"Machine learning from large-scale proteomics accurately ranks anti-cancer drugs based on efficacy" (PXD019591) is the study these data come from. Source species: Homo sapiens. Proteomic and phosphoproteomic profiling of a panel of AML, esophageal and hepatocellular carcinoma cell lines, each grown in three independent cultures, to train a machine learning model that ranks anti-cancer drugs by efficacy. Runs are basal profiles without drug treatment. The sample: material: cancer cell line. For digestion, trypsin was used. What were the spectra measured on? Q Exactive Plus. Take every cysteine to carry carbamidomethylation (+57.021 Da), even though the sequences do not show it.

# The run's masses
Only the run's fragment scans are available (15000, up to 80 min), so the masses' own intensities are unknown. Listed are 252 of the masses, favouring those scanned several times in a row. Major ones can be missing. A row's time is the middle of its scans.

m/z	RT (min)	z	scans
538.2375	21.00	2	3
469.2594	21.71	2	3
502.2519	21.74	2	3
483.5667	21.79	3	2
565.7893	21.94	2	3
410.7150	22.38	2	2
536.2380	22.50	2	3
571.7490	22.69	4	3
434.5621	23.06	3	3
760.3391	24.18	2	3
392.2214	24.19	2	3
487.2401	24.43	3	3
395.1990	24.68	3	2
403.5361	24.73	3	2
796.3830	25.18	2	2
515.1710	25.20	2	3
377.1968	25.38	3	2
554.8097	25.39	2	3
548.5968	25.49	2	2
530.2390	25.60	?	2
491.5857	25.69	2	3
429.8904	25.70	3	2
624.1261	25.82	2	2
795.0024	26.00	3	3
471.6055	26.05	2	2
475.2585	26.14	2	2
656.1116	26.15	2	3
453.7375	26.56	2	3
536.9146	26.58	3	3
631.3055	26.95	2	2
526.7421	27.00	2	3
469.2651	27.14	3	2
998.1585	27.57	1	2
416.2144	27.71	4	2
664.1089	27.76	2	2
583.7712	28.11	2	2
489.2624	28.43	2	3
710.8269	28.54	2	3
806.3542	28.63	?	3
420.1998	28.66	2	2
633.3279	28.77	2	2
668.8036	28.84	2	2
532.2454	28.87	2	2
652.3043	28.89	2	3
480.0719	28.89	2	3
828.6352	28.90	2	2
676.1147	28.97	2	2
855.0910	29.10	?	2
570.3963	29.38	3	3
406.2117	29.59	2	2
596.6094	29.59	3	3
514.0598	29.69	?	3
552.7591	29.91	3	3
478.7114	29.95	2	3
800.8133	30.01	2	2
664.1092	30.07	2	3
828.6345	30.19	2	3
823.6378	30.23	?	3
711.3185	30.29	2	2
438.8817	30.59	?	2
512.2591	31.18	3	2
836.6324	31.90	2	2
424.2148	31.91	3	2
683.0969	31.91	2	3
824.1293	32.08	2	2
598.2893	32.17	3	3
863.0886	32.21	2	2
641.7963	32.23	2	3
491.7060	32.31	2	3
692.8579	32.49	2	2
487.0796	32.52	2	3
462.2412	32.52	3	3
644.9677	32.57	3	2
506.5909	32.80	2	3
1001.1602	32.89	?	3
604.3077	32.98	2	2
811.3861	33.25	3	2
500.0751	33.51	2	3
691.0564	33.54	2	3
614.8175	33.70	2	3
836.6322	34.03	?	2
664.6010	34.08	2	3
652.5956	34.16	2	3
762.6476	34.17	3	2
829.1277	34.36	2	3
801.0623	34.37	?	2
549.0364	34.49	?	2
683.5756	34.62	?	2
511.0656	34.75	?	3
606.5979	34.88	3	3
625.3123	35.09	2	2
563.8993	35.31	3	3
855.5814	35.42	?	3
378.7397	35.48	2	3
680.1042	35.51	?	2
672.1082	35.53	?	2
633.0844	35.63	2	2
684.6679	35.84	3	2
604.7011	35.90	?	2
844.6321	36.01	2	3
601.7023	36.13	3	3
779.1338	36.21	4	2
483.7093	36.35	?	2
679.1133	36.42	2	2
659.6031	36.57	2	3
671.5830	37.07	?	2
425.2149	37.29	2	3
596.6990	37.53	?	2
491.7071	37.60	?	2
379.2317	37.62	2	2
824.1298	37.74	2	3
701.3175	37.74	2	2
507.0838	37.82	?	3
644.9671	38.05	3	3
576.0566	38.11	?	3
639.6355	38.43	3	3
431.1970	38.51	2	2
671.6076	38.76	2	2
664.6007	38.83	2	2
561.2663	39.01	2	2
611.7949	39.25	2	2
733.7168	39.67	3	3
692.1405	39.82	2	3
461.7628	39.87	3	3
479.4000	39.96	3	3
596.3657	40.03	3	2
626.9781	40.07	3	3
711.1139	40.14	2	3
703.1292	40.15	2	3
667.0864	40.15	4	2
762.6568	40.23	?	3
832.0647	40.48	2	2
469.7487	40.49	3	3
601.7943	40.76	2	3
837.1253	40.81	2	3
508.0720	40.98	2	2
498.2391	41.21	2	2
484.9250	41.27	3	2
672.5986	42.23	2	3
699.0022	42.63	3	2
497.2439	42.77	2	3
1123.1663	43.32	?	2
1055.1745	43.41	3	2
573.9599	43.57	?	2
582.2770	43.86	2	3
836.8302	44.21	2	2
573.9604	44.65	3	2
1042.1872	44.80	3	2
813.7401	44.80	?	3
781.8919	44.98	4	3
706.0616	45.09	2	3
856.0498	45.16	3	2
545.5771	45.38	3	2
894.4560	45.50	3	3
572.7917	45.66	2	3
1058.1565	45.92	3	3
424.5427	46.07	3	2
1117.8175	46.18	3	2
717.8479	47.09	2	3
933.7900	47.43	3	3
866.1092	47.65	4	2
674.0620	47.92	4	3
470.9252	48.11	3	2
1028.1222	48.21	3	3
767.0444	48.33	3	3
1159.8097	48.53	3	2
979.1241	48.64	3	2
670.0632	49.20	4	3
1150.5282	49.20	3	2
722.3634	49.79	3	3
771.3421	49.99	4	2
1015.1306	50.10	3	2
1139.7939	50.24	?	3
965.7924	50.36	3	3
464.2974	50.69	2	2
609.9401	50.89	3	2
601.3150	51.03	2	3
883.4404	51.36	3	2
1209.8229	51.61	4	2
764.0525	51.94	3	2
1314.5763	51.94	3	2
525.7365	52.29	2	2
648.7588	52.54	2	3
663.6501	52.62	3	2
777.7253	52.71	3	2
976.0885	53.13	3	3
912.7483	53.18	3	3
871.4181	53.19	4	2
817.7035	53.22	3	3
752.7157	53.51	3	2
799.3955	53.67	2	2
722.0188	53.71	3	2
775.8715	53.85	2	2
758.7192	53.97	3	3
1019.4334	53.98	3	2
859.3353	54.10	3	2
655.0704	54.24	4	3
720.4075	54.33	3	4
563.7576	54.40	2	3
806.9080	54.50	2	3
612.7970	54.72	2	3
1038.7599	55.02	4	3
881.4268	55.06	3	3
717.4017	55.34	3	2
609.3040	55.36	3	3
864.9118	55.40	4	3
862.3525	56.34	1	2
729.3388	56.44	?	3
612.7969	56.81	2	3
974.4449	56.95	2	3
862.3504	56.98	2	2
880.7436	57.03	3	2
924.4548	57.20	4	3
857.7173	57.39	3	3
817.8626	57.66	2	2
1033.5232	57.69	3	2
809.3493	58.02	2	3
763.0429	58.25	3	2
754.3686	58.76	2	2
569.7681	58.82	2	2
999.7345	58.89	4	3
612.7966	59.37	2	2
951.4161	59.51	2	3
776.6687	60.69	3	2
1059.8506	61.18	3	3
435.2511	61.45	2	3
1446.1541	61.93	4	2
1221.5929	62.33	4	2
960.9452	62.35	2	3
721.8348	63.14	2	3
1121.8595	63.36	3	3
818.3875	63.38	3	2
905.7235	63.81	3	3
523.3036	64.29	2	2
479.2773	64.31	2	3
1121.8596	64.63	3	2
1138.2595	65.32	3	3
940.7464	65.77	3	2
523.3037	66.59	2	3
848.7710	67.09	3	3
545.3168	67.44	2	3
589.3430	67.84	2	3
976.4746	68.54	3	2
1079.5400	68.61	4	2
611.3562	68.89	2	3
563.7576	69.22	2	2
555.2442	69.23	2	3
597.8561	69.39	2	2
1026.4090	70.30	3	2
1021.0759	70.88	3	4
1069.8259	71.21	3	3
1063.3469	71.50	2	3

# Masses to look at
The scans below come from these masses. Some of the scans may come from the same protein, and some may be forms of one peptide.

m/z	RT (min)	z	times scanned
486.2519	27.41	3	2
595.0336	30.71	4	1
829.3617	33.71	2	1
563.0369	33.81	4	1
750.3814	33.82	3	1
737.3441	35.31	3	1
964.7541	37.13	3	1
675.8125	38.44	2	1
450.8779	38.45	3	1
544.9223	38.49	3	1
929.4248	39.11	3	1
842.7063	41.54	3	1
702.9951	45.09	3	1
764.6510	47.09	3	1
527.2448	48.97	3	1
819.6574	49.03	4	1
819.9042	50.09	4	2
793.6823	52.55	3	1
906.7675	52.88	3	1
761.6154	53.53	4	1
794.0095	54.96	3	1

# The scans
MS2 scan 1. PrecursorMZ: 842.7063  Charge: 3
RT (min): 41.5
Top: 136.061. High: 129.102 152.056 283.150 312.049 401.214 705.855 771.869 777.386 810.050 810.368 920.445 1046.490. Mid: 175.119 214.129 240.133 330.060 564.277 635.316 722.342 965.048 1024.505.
Best hit: RGS[Phospho]PTTGFIEQKGS[Phospho]PTSAYPER (prob. 85%) / none of these (prob. 15%)
Source protein: Protein FAM83H (FAM83H, Q6ZRV2)
Ions assigned: 920.445 y8; 1046.490 y10-H3PO4; 283.150 b3-H3PO4; 810.050 p-H3PO4 3+; 401.214 y3; 1024.505 y19-H3PO4 2+; 175.119 y1; 635.316 y5; 722.342 y6; 564.277 y4; 214.129 b2

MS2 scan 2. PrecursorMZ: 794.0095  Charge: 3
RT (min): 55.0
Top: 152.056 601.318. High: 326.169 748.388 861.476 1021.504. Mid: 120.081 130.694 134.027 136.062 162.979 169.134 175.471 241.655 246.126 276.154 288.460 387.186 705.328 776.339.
Best hit: GS[Phospho]CN[Deamidated]LSRVDSTTCLFPVEEK (prob. 50%) / GSCNLS[Phospho]RVDSTTCLFPVEEK as its M+1 isotope (prob. 10%) / GSCNLSRVDS[Phospho]TTCLFPVEEK as its M+1 isotope (prob. 10%) / GS[Phospho]CNLSRVDSTTCLFPVEEK as its M+1 isotope (prob. 10%) / none of these (prob. 20%)
Source protein: Glutamine--fructose-6-phosphate aminotransferase [isomerizing] 1 (GFPT1, Q06210)
Ions assigned under the best match: 601.318 y5; 748.388 y6; 861.476 y7; 1021.504 y8; 326.169 internal-PVE; 387.186 y3-H2O; 120.081 Imm-F; 276.154 y2

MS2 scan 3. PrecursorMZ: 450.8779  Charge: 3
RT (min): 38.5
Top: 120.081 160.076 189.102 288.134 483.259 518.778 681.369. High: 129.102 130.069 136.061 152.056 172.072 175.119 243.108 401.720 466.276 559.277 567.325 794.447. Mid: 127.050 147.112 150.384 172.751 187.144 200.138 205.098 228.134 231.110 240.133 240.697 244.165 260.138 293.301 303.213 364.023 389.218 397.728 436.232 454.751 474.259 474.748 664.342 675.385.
Best hit: S[Phospho]FAGNLNTYKR (prob. 99%)
Source protein: ATP-dependent 6-phosphofructokinase, platelet type (PFKP, Q01813)
Ions assigned: 681.369 y5; 483.259 y8 2+; 288.134 b3-H3PO4; 518.778 y9 2+; 120.081 Imm-F; 567.325 y4; 175.119 y1; 466.276 y3; 794.447 y6; 243.108 internal-AGN; 172.072 internal-GN; 397.728 y6 2+; 303.213 y2; 664.342 y5-NH3; 474.748 y8-NH3 2+; 474.259 y8-H2O 2+; 454.751 y7 2+; 389.218 y6-NH3 2+; 200.138 internal-NL-CO; 228.134 internal-NL

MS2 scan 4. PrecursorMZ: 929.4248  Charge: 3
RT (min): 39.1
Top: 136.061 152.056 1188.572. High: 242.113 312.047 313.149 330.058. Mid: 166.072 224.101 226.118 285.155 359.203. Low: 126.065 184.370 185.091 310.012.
Best hit: SPGAPSAGEAEARPSPSTTPLPDSS[Phospho]PSR (prob. 20%) / SPGAPSAGEAEARPS[Phospho]PSTTPLPDSSPSR (prob. 10%) / SPGAPSAGEAEARPSPSTT[Phospho]PLPDSSPSR (prob. 10%) / SPGAPSAGEAEARPSPSTTPLPDS[Phospho]SPSR (prob. 5%) / none of these (prob. 55%)
Positional isomers that this scan does not fully resolve.
Source protein: NHS-like protein 1 (NHSL1, Q5SYE7), if the peptide is right
Ions assigned under the best match: 1188.572 y24-H3PO4 2+; 242.113 b3; 313.149 b4; 359.203 y3; 285.155 a4; 226.118 internal-PGA; 224.101 b3-H2O; 185.091 b2

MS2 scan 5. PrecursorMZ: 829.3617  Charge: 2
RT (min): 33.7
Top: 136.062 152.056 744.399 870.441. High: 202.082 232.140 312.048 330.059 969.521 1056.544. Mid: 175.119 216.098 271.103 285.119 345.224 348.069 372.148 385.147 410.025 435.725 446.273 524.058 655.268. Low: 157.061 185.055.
Best hit: NSSNTSVGS[Phospho]PSNTIGR (prob. 99%)
Source protein: CLIP-associating protein 1 (CLASP1, Q7Z460)
Ions assigned: 870.441 y9-H3PO4; 744.399 y7; 1056.544 y11-H3PO4; 202.082 b2; 232.140 y2; 446.273 y4; 345.224 y3; 216.098 internal-NT; 175.119 y1; 271.103 b3-H2O; 385.147 b4-H2O; 435.725 y9-H3PO4 2+; 185.055 b2-NH3

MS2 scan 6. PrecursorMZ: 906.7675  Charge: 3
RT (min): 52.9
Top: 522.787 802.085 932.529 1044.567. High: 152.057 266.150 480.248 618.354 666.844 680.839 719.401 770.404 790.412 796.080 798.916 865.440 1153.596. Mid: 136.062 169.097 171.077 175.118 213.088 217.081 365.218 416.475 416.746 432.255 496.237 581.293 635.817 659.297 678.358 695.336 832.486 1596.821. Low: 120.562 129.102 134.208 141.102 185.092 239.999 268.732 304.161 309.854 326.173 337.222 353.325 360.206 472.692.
Best hit: TDPPAVNGASLGPSIS[Phospho]EPDLTSVKER as its M+1 isotope (prob. 80%) / TDPPAVNGASLGPS[Phospho]ISEPDLTSVKER as its M+1 isotope (prob. 15%)
Positional isomers that this scan does not fully resolve.
Source protein: Tyrosine-protein phosphatase non-receptor type 14 (PTPN14, Q15678)
Ions assigned under the best match: 1044.567 y9; 522.787 y9 2+; 798.916 y15-H3PO4 2+; 770.404 y14-H3PO4 2+; 1153.596 y23-H3PO4 2+; 719.401 y6; 618.354 y5; 266.150 internal-PPA; 832.486 y7; 432.255 y3; 365.218 internal-PPAV; 1596.821 y15-H3PO4; 678.358 y12-H3PO4 2+; 175.118 y1; 695.336 b7; 581.293 b6; 169.097 internal-PA; 217.081 b2; 416.746 y7 2+; 213.088 internal-DP; 304.161 y2; 141.102 internal-PA-CO; 360.206 y6 2+; 326.173 internal-PDL; 185.092 internal-PS

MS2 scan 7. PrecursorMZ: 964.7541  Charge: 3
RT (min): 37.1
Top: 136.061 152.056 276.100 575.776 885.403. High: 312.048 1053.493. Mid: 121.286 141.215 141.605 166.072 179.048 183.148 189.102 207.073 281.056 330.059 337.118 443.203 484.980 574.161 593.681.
Best hit: none found

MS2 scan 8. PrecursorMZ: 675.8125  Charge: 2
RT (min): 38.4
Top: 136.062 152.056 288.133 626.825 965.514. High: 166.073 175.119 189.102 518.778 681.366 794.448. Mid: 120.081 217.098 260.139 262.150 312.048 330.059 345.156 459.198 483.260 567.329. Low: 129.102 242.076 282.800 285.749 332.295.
Same neutral mass as scan 3, in a different charge state and at about the same time. Recurring here: scan 3's y1, y4, y5, y6, y8 2+ and y9 2+.
Best hit: S[Phospho]FAGNLNTYKR (prob. 99%)
Source protein: ATP-dependent 6-phosphofructokinase, platelet type (PFKP, Q01813)
Ions assigned: 965.514 y8; 626.825 p-H3PO4 2+; 288.133 b3-H3PO4; 681.366 y5; 518.778 y9 2+; 175.119 y1; 794.448 y6; 483.260 y8 2+; 567.329 y4; 217.098 b2-H3PO4; 120.081 Imm-F; 345.156 b4-H3PO4; 459.198 b5-H3PO4

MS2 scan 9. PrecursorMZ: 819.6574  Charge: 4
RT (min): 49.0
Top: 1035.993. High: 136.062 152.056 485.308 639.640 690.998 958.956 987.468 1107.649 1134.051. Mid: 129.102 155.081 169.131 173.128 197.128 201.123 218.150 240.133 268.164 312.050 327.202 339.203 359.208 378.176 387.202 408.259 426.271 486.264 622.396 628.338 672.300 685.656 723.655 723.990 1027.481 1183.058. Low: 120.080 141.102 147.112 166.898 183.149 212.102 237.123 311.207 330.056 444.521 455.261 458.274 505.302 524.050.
Best hit: VPAAFPTKVPVPGPGS[Phospho]GGNGPEREGPEEPGLAK (prob. 90%)
Source protein: Protein FAM83H (FAM83H, Q6ZRV2)
Ions assigned: 1035.993 y22-H3PO4 2+; 1134.051 y24-H3PO4 2+; 1107.649 b11; 987.468 y21-H3PO4 2+; 958.956 y20-H3PO4 2+; 485.308 y5; 723.990 y22 3+ M+1; 197.128 b2; 169.131 a2; 240.133 internal-PAA; 339.203 b4; 387.202 internal-PAAF; 1183.058 y24 2+; 327.202 internal-PTK; 201.123 y2-NH3; 426.271 internal-PTKV; 129.102 y1-H2O; 723.655 y22 3+; 672.300 y20 3+; 486.264 b5; 268.164 b3; 155.081 internal-PG; 218.150 y2; 458.274 a5; 311.207 a4; 147.112 y1; 120.080 Imm-F; 212.102 internal-GPG

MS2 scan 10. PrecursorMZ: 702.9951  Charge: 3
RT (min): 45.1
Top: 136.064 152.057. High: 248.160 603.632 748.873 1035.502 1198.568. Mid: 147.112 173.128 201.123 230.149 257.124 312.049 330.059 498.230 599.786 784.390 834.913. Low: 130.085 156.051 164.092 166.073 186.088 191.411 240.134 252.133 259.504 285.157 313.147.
Best hit: LSS[Phospho]ATANALYSSNLRDDTK (prob. 80%) / LS[Phospho]SATANALYSSNLRDDTK (prob. 5%)
Positional isomers that this scan does not fully resolve.
Source protein: Protein FAM83H (FAM83H, Q6ZRV2)
Ions assigned under the best match: 248.160 y2; 1198.568 y10; 1035.502 y9; 748.873 y13 2+; 173.128 a2; 784.390 y14 2+; 834.913 y15 2+; 147.112 y1; 599.786 y10 2+; 201.123 b2; 257.124 internal-ANA; 230.149 y2-H2O; 186.088 internal-AN; 130.085 y1-NH3

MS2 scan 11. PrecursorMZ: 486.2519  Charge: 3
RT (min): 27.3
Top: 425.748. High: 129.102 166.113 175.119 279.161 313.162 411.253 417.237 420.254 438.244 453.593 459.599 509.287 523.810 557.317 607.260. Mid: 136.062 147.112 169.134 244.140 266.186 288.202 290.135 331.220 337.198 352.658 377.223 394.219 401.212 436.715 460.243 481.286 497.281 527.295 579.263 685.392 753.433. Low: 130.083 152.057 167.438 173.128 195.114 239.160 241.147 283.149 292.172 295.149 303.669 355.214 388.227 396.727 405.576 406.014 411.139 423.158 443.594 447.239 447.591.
Best hit: RSS[Phospho]PVPPVPERR (prob. 98%)
Source protein: Protein FAM83H (FAM83H, Q6ZRV2)
Ions assigned: 425.748 y7 2+; 607.260 b5; 557.317 y4; 453.593 p-H3PO4 3+; 313.162 b3-H3PO4; 175.119 y1; 509.287 b5-H3PO4; 279.161 y4 2+; 166.113 y2 2+; 523.810 y9 2+; 417.237 y7-NH3 2+; 753.433 y6; 579.263 a5; 331.220 y2; 377.223 y6 2+; 352.658 b6 2+; 244.140 b2; 303.669 b6-H3PO4 2+; 195.114 internal-PP; 411.139 b3

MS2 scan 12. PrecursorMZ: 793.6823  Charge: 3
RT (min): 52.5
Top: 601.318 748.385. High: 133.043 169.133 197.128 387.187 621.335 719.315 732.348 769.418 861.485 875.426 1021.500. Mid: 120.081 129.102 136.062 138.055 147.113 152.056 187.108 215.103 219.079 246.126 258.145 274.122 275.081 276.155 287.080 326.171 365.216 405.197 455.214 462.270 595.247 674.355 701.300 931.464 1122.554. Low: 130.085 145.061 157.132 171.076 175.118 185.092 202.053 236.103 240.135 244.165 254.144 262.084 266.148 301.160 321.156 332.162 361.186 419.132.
Best hit: GSCNLSRVDS[Phospho]TTCLFPVEEK (prob. 50%) / GSCNLS[Phospho]RVDSTTCLFPVEEK (prob. 35%) / GSCNLSRVDST[Phospho]TCLFPVEEK (prob. 10%)
Positional isomers that this scan does not fully resolve.
Source protein: Glutamine--fructose-6-phosphate aminotransferase [isomerizing] 1 (GFPT1, Q06210)
Ions assigned under the best match: 601.318 y5; 748.385 y6; 875.426 y15-H3PO4 2+; 1021.500 y8; 387.187 y3-H2O; 133.043 Imm-C(cam); 169.133 internal-PV-CO; 197.128 internal-PV; 326.171 internal-PVE; 405.197 y3; 455.214 internal-PVEE; 276.155 y2; 129.102 y1-H2O; 258.145 y2-H2O; 246.126 internal-CL-CO; 287.080 b3-H2O; 147.113 y1; 274.122 internal-CL; 120.081 Imm-F; 1122.554 y9; 215.103 internal-VD; 187.108 internal-VD-CO; 275.081 internal-CN; 419.132 b4; 130.085 y1-NH3; 145.061 b2; 262.084 internal-TC; 301.160 y5 2+

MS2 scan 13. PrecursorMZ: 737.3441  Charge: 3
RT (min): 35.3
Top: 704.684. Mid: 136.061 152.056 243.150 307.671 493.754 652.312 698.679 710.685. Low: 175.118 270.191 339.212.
Best hit: RLS[Phospho]LGQGDSTEAATEERGPR (prob. 85%) / none of these (prob. 15%)
Source protein: Protein FAM83H (FAM83H, Q6ZRV2)
Ions assigned: 704.684 p-H3PO4 3+; 652.312 y12 2+; 243.150 y4 2+; 307.671 y5 2+; 493.754 y9 2+; 339.212 b3-H3PO4; 270.191 b2; 175.118 y1

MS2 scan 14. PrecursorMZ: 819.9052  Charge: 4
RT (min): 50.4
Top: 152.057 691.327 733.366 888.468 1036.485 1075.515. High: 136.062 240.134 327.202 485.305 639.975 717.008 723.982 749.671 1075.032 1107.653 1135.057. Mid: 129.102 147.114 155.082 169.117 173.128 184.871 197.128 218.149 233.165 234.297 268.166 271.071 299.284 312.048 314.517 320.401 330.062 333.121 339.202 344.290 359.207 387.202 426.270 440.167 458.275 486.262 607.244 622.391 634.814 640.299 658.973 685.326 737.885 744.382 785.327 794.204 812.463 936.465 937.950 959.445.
Compared with scan 9, this peptide measures about 0.99 Da heavier. Shared peaks include scan 9's b2, b3, b4, b5, b11, y1, y2 and y5. Shifted by that mass, divided by the ion's charge: that scan's y22 3+ to 723.982.
Best hit: VPAAFPTKVPVPGPGS[Phospho]GGN[Deamidated]GPEREGPEEPGLAK (prob. 90%)
Source protein: Protein FAM83H (FAM83H, Q6ZRV2)
Ions assigned: 1036.485 y22-H3PO4 2+; 733.366 y14 2+; 1107.653 b11; 723.982 y22 3+; 485.305 y5; 240.134 internal-PAA; 327.202 internal-PTK; 812.463 b8; 959.445 y20-H3PO4 2+; 387.202 internal-PAAF; 426.270 internal-PTKV; 339.202 b4; 622.391 internal-PTKVPV; 486.262 b5; 129.102 y1-H2O; 458.275 a5; 197.128 b2; 218.149 y2; 268.166 b3; 147.114 y1

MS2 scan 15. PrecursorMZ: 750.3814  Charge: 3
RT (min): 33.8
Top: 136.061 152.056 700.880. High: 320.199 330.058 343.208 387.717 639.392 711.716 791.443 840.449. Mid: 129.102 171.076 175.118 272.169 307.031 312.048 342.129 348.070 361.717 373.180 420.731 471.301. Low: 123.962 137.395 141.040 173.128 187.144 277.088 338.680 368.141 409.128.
Best hit: ESRPGLVTVTSSQST[Phospho]PAKAPR (prob. 70%) / ESRPGLVTVTSS[Phospho]QSTPAKAPR (prob. 5%) / ESRPGLVTVTSSQS[Phospho]TPAKAPR (prob. 5%) / ESRPGLVTVTS[Phospho]SQSTPAKAPR (prob. 5%) / none of these (prob. 15%)
Positional isomers that this scan does not fully resolve.
Source protein: Denticleless protein homolog (DTL, Q9NZJ0)
Ions assigned under the best match: 320.199 y6 2+; 639.392 y6; 343.208 y3; 840.449 b8; 361.717 y7-H3PO4 2+; 420.731 b8 2+; 471.301 y4; 175.118 y1; 272.169 y2; 373.180 b3

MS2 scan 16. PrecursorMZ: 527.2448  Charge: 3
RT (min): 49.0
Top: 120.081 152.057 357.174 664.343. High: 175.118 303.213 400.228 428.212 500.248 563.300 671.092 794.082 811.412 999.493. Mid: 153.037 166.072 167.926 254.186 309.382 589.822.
Best hit: S[Phospho]NSLVSTFTMEKR (prob. 55%) / SNS[Phospho]LVSTFTMEKR (prob. 45%)
Positional isomers that this scan does not fully resolve.
Source protein: Pleckstrin homology domain-containing family A member 1 (PLEKHA1, Q9HB21)
Ions assigned under the best match: 664.343 y5; 120.081 Imm-F; 811.412 y6; 999.493 y8; 500.248 y8 2+; 303.213 y2; 563.300 y4; 175.118 y1

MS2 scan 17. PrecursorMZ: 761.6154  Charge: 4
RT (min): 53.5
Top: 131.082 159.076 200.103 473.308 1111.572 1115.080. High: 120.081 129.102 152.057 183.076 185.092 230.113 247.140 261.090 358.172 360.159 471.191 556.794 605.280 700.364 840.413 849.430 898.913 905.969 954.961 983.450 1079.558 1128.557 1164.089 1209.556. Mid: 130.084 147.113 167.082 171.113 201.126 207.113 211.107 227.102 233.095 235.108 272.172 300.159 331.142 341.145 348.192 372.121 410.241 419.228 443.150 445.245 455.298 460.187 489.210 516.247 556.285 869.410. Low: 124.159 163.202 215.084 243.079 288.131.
Best hit: SAAQMEVASFLLSKENQPENSQT[Phospho]PTKK (prob. 60%) / SAAQMEVASFLLSKENQPENS[Phospho]QTPTKK (prob. 35%)
Positional isomers that this scan does not fully resolve.
Source protein: Cell division cycle protein 20 homolog (CDC20, Q12834)
Ions assigned under the best match: 159.076 b2; 131.082 a2; 1115.080 y20-H3PO4 2+; 200.103 internal-AQ; 473.308 y4; 1111.572 y10-H3PO4; 1164.089 y20 2+; 1079.558 y19-H3PO4 2+; 261.090 internal-ME; 905.969 y16-H3PO4 2+; 1209.556 y10; 849.430 y15-H3PO4 2+; 230.113 b3; 1128.557 y19 2+; 120.081 Imm-F; 360.159 internal-MEV; 954.961 y16 2+; 983.450 y8; 605.280 y10 2+; 358.172 b4; 129.102 y1-H2O; 201.126 internal-LS; 869.410 y7; 348.192 internal-SFL; 233.095 internal-ME-CO; 556.285 y10-H3PO4 2+; 227.102 internal-PE; 489.210 b5; 455.298 y4-H2O; 341.145 b4-NH3; 419.228 internal-ASFL; 331.142 internal-AQM; 130.084 y1-NH3; 207.113 internal-SF-CO; 235.108 internal-SF; 147.113 y1; 460.187 internal-AQME; 171.113 internal-VA; 243.079 internal-ME-H2O

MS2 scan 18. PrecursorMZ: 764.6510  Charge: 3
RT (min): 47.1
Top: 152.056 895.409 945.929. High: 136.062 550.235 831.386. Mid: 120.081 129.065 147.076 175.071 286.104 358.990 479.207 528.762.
Best hit: SSETGAFRVPS[Phospho]PGMEEAGCSR (prob. 90%)
Source protein: BRCA1-A complex subunit RAP80 (UIMC1, Q96RL1)
Ions assigned: 895.409 y17-H3PO4 2+; 945.929 y18-H3PO4 2+; 831.386 y15-H3PO4 2+; 550.235 y5; 175.071 b2; 286.104 b3-H2O; 479.207 y4; 147.076 a2; 129.065 internal-GA; 120.081 Imm-F

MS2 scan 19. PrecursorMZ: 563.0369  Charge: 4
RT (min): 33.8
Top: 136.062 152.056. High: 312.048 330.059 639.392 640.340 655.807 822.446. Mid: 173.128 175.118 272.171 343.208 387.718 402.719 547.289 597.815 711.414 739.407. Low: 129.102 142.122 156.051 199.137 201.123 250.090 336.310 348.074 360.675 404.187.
Best hit: ESRPGLVTVTSSQST[Phospho]PAKAPR (prob. 40%) / ESRPGLVTVTSSQS[Phospho]TPAKAPR (prob. 15%) / ESRPGLVTVTSS[Phospho]QSTPAKAPR (prob. 15%) / ESRPGLVTVTS[Phospho]SQSTPAKAPR (prob. 10%) / none of these (prob. 20%)
Positional isomers that this scan does not fully resolve.
Source protein: Denticleless protein homolog (DTL, Q9NZJ0), if the peptide is right
Ions assigned under the best match: 640.340 b6; 639.392 y6; 655.807 y12 2+; 822.446 b8-H2O; 739.407 b7; 711.414 a7; 343.208 y3; 272.171 y2; 175.118 y1

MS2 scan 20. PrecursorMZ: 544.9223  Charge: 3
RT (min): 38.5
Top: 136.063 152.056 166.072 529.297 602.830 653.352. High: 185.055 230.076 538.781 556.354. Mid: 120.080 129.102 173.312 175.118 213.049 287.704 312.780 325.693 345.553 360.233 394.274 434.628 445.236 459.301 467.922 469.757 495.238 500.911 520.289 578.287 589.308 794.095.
Best hit: DNTFFRES[Phospho]PVGRK (prob. 99%)
Source protein: Periphilin-1 (PPHLN1, Q8NEY8)
Ions assigned: 529.297 y9-H3PO4 2+; 653.352 y11-H3PO4 2+; 602.830 y10-H3PO4 2+; 230.076 b2; 556.354 y5; 578.287 y9 2+; 459.301 y4; 213.049 b2-NH3; 129.102 y1-H2O; 120.080 Imm-F; 360.233 y3

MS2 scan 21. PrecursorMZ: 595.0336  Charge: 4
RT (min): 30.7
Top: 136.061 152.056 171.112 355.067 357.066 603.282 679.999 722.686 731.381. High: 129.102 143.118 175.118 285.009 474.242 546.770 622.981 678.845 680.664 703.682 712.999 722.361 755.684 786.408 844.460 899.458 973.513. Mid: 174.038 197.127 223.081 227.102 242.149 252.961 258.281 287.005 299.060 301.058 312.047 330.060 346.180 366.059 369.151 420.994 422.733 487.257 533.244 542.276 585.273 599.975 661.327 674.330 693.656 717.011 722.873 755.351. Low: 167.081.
Best hit: LGAGGGS[Phospho]PEKSPSAQELKEQGNR (prob. 99%)
Source protein: E3 ubiquitin-protein ligase CHIP (STUB1, Q9UNE7)
Ions assigned: 171.112 b2; 603.282 y5; 731.381 y6; 722.361 y13 2+; 678.845 y12 2+; 844.460 y7; 755.684 y22 3+ M+1; 973.513 y8; 143.118 a2; 786.408 y14 2+; 474.242 y4; 899.458 y16 2+; 175.118 y1; 755.351 y22 3+; 422.733 y7 2+; 693.656 y19 3+; 542.276 y9-H2O 2+; 242.149 b3; 487.257 y8 2+; 599.975 y16 3+; 346.180 y3; 585.273 y5-H2O; 227.102 internal-PE

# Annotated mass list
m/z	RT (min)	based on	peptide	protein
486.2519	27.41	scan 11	RSS[Phospho]PVPPVPERR	FAM83H
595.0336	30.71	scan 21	LGAGGGS[Phospho]PEKSPSAQELKEQGNR	STUB1
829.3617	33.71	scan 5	NSSNTSVGS[Phospho]PSNTIGR	CLASP1
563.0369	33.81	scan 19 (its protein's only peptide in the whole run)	ESRPGLVTVTSSQST[Phospho]PAKAPR (only a guess)	DTL, if the peptide is right (rests on one peptide)
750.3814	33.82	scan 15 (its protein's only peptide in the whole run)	ESRPGLVTVTSSQST[Phospho]PAKAPR (site uncertain)	DTL (rests on one peptide)
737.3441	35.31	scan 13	RLS[Phospho]LGQGDSTEAATEERGPR	FAM83H
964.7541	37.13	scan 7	unlabelled	-
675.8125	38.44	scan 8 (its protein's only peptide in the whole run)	S[Phospho]FAGNLNTYKR	PFKP (rests on one peptide)
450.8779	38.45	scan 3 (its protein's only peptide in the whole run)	S[Phospho]FAGNLNTYKR	PFKP (rests on one peptide)
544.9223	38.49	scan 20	DNTFFRES[Phospho]PVGRK	PPHLN1
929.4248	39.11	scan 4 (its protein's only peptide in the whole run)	SPGAPSAGEAEARPSPSTTPLPDSS[Phospho]PSR (only a guess)	NHSL1, if the peptide is right (rests on one peptide)
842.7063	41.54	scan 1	RGS[Phospho]PTTGFIEQKGS[Phospho]PTSAYPER	FAM83H
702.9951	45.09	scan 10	LSS[Phospho]ATANALYSSNLRDDTK (site uncertain)	FAM83H
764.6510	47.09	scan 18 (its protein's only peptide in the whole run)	SSETGAFRVPS[Phospho]PGMEEAGCSR	UIMC1 (rests on one peptide)
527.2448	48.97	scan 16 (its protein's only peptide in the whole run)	S[Phospho]NSLVSTFTMEKR (site uncertain)	PLEKHA1 (rests on one peptide)
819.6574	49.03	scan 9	VPAAFPTKVPVPGPGS[Phospho]GGNGPEREGPEEPGLAK	FAM83H
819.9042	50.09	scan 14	VPAAFPTKVPVPGPGS[Phospho]GGN[Deamidated]GPEREGPEEPGLAK	FAM83H
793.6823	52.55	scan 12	GSCNLSRVDS[Phospho]TTCLFPVEEK (site uncertain)	GFPT1
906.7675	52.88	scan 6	TDPPAVNGASLGPSIS[Phospho]EPDLTSVKER as its M+1 isotope (site uncertain)	PTPN14
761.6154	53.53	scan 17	SAAQMEVASFLLSKENQPENSQT[Phospho]PTKK (site uncertain)	CDC20
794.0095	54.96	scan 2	GS[Phospho]CN[Deamidated]LSRVDSTTCLFPVEEK (modification uncertain)	GFPT1

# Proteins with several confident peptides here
- Scans 1, 9, 10, 11, 13 and 14: 5 peptides of Protein FAM83H (FAM83H, Q6ZRV2). These scans cover residues 632-664, 890-911, 923-934, 1001-1020 and 1023-1041 of its 1179 residues.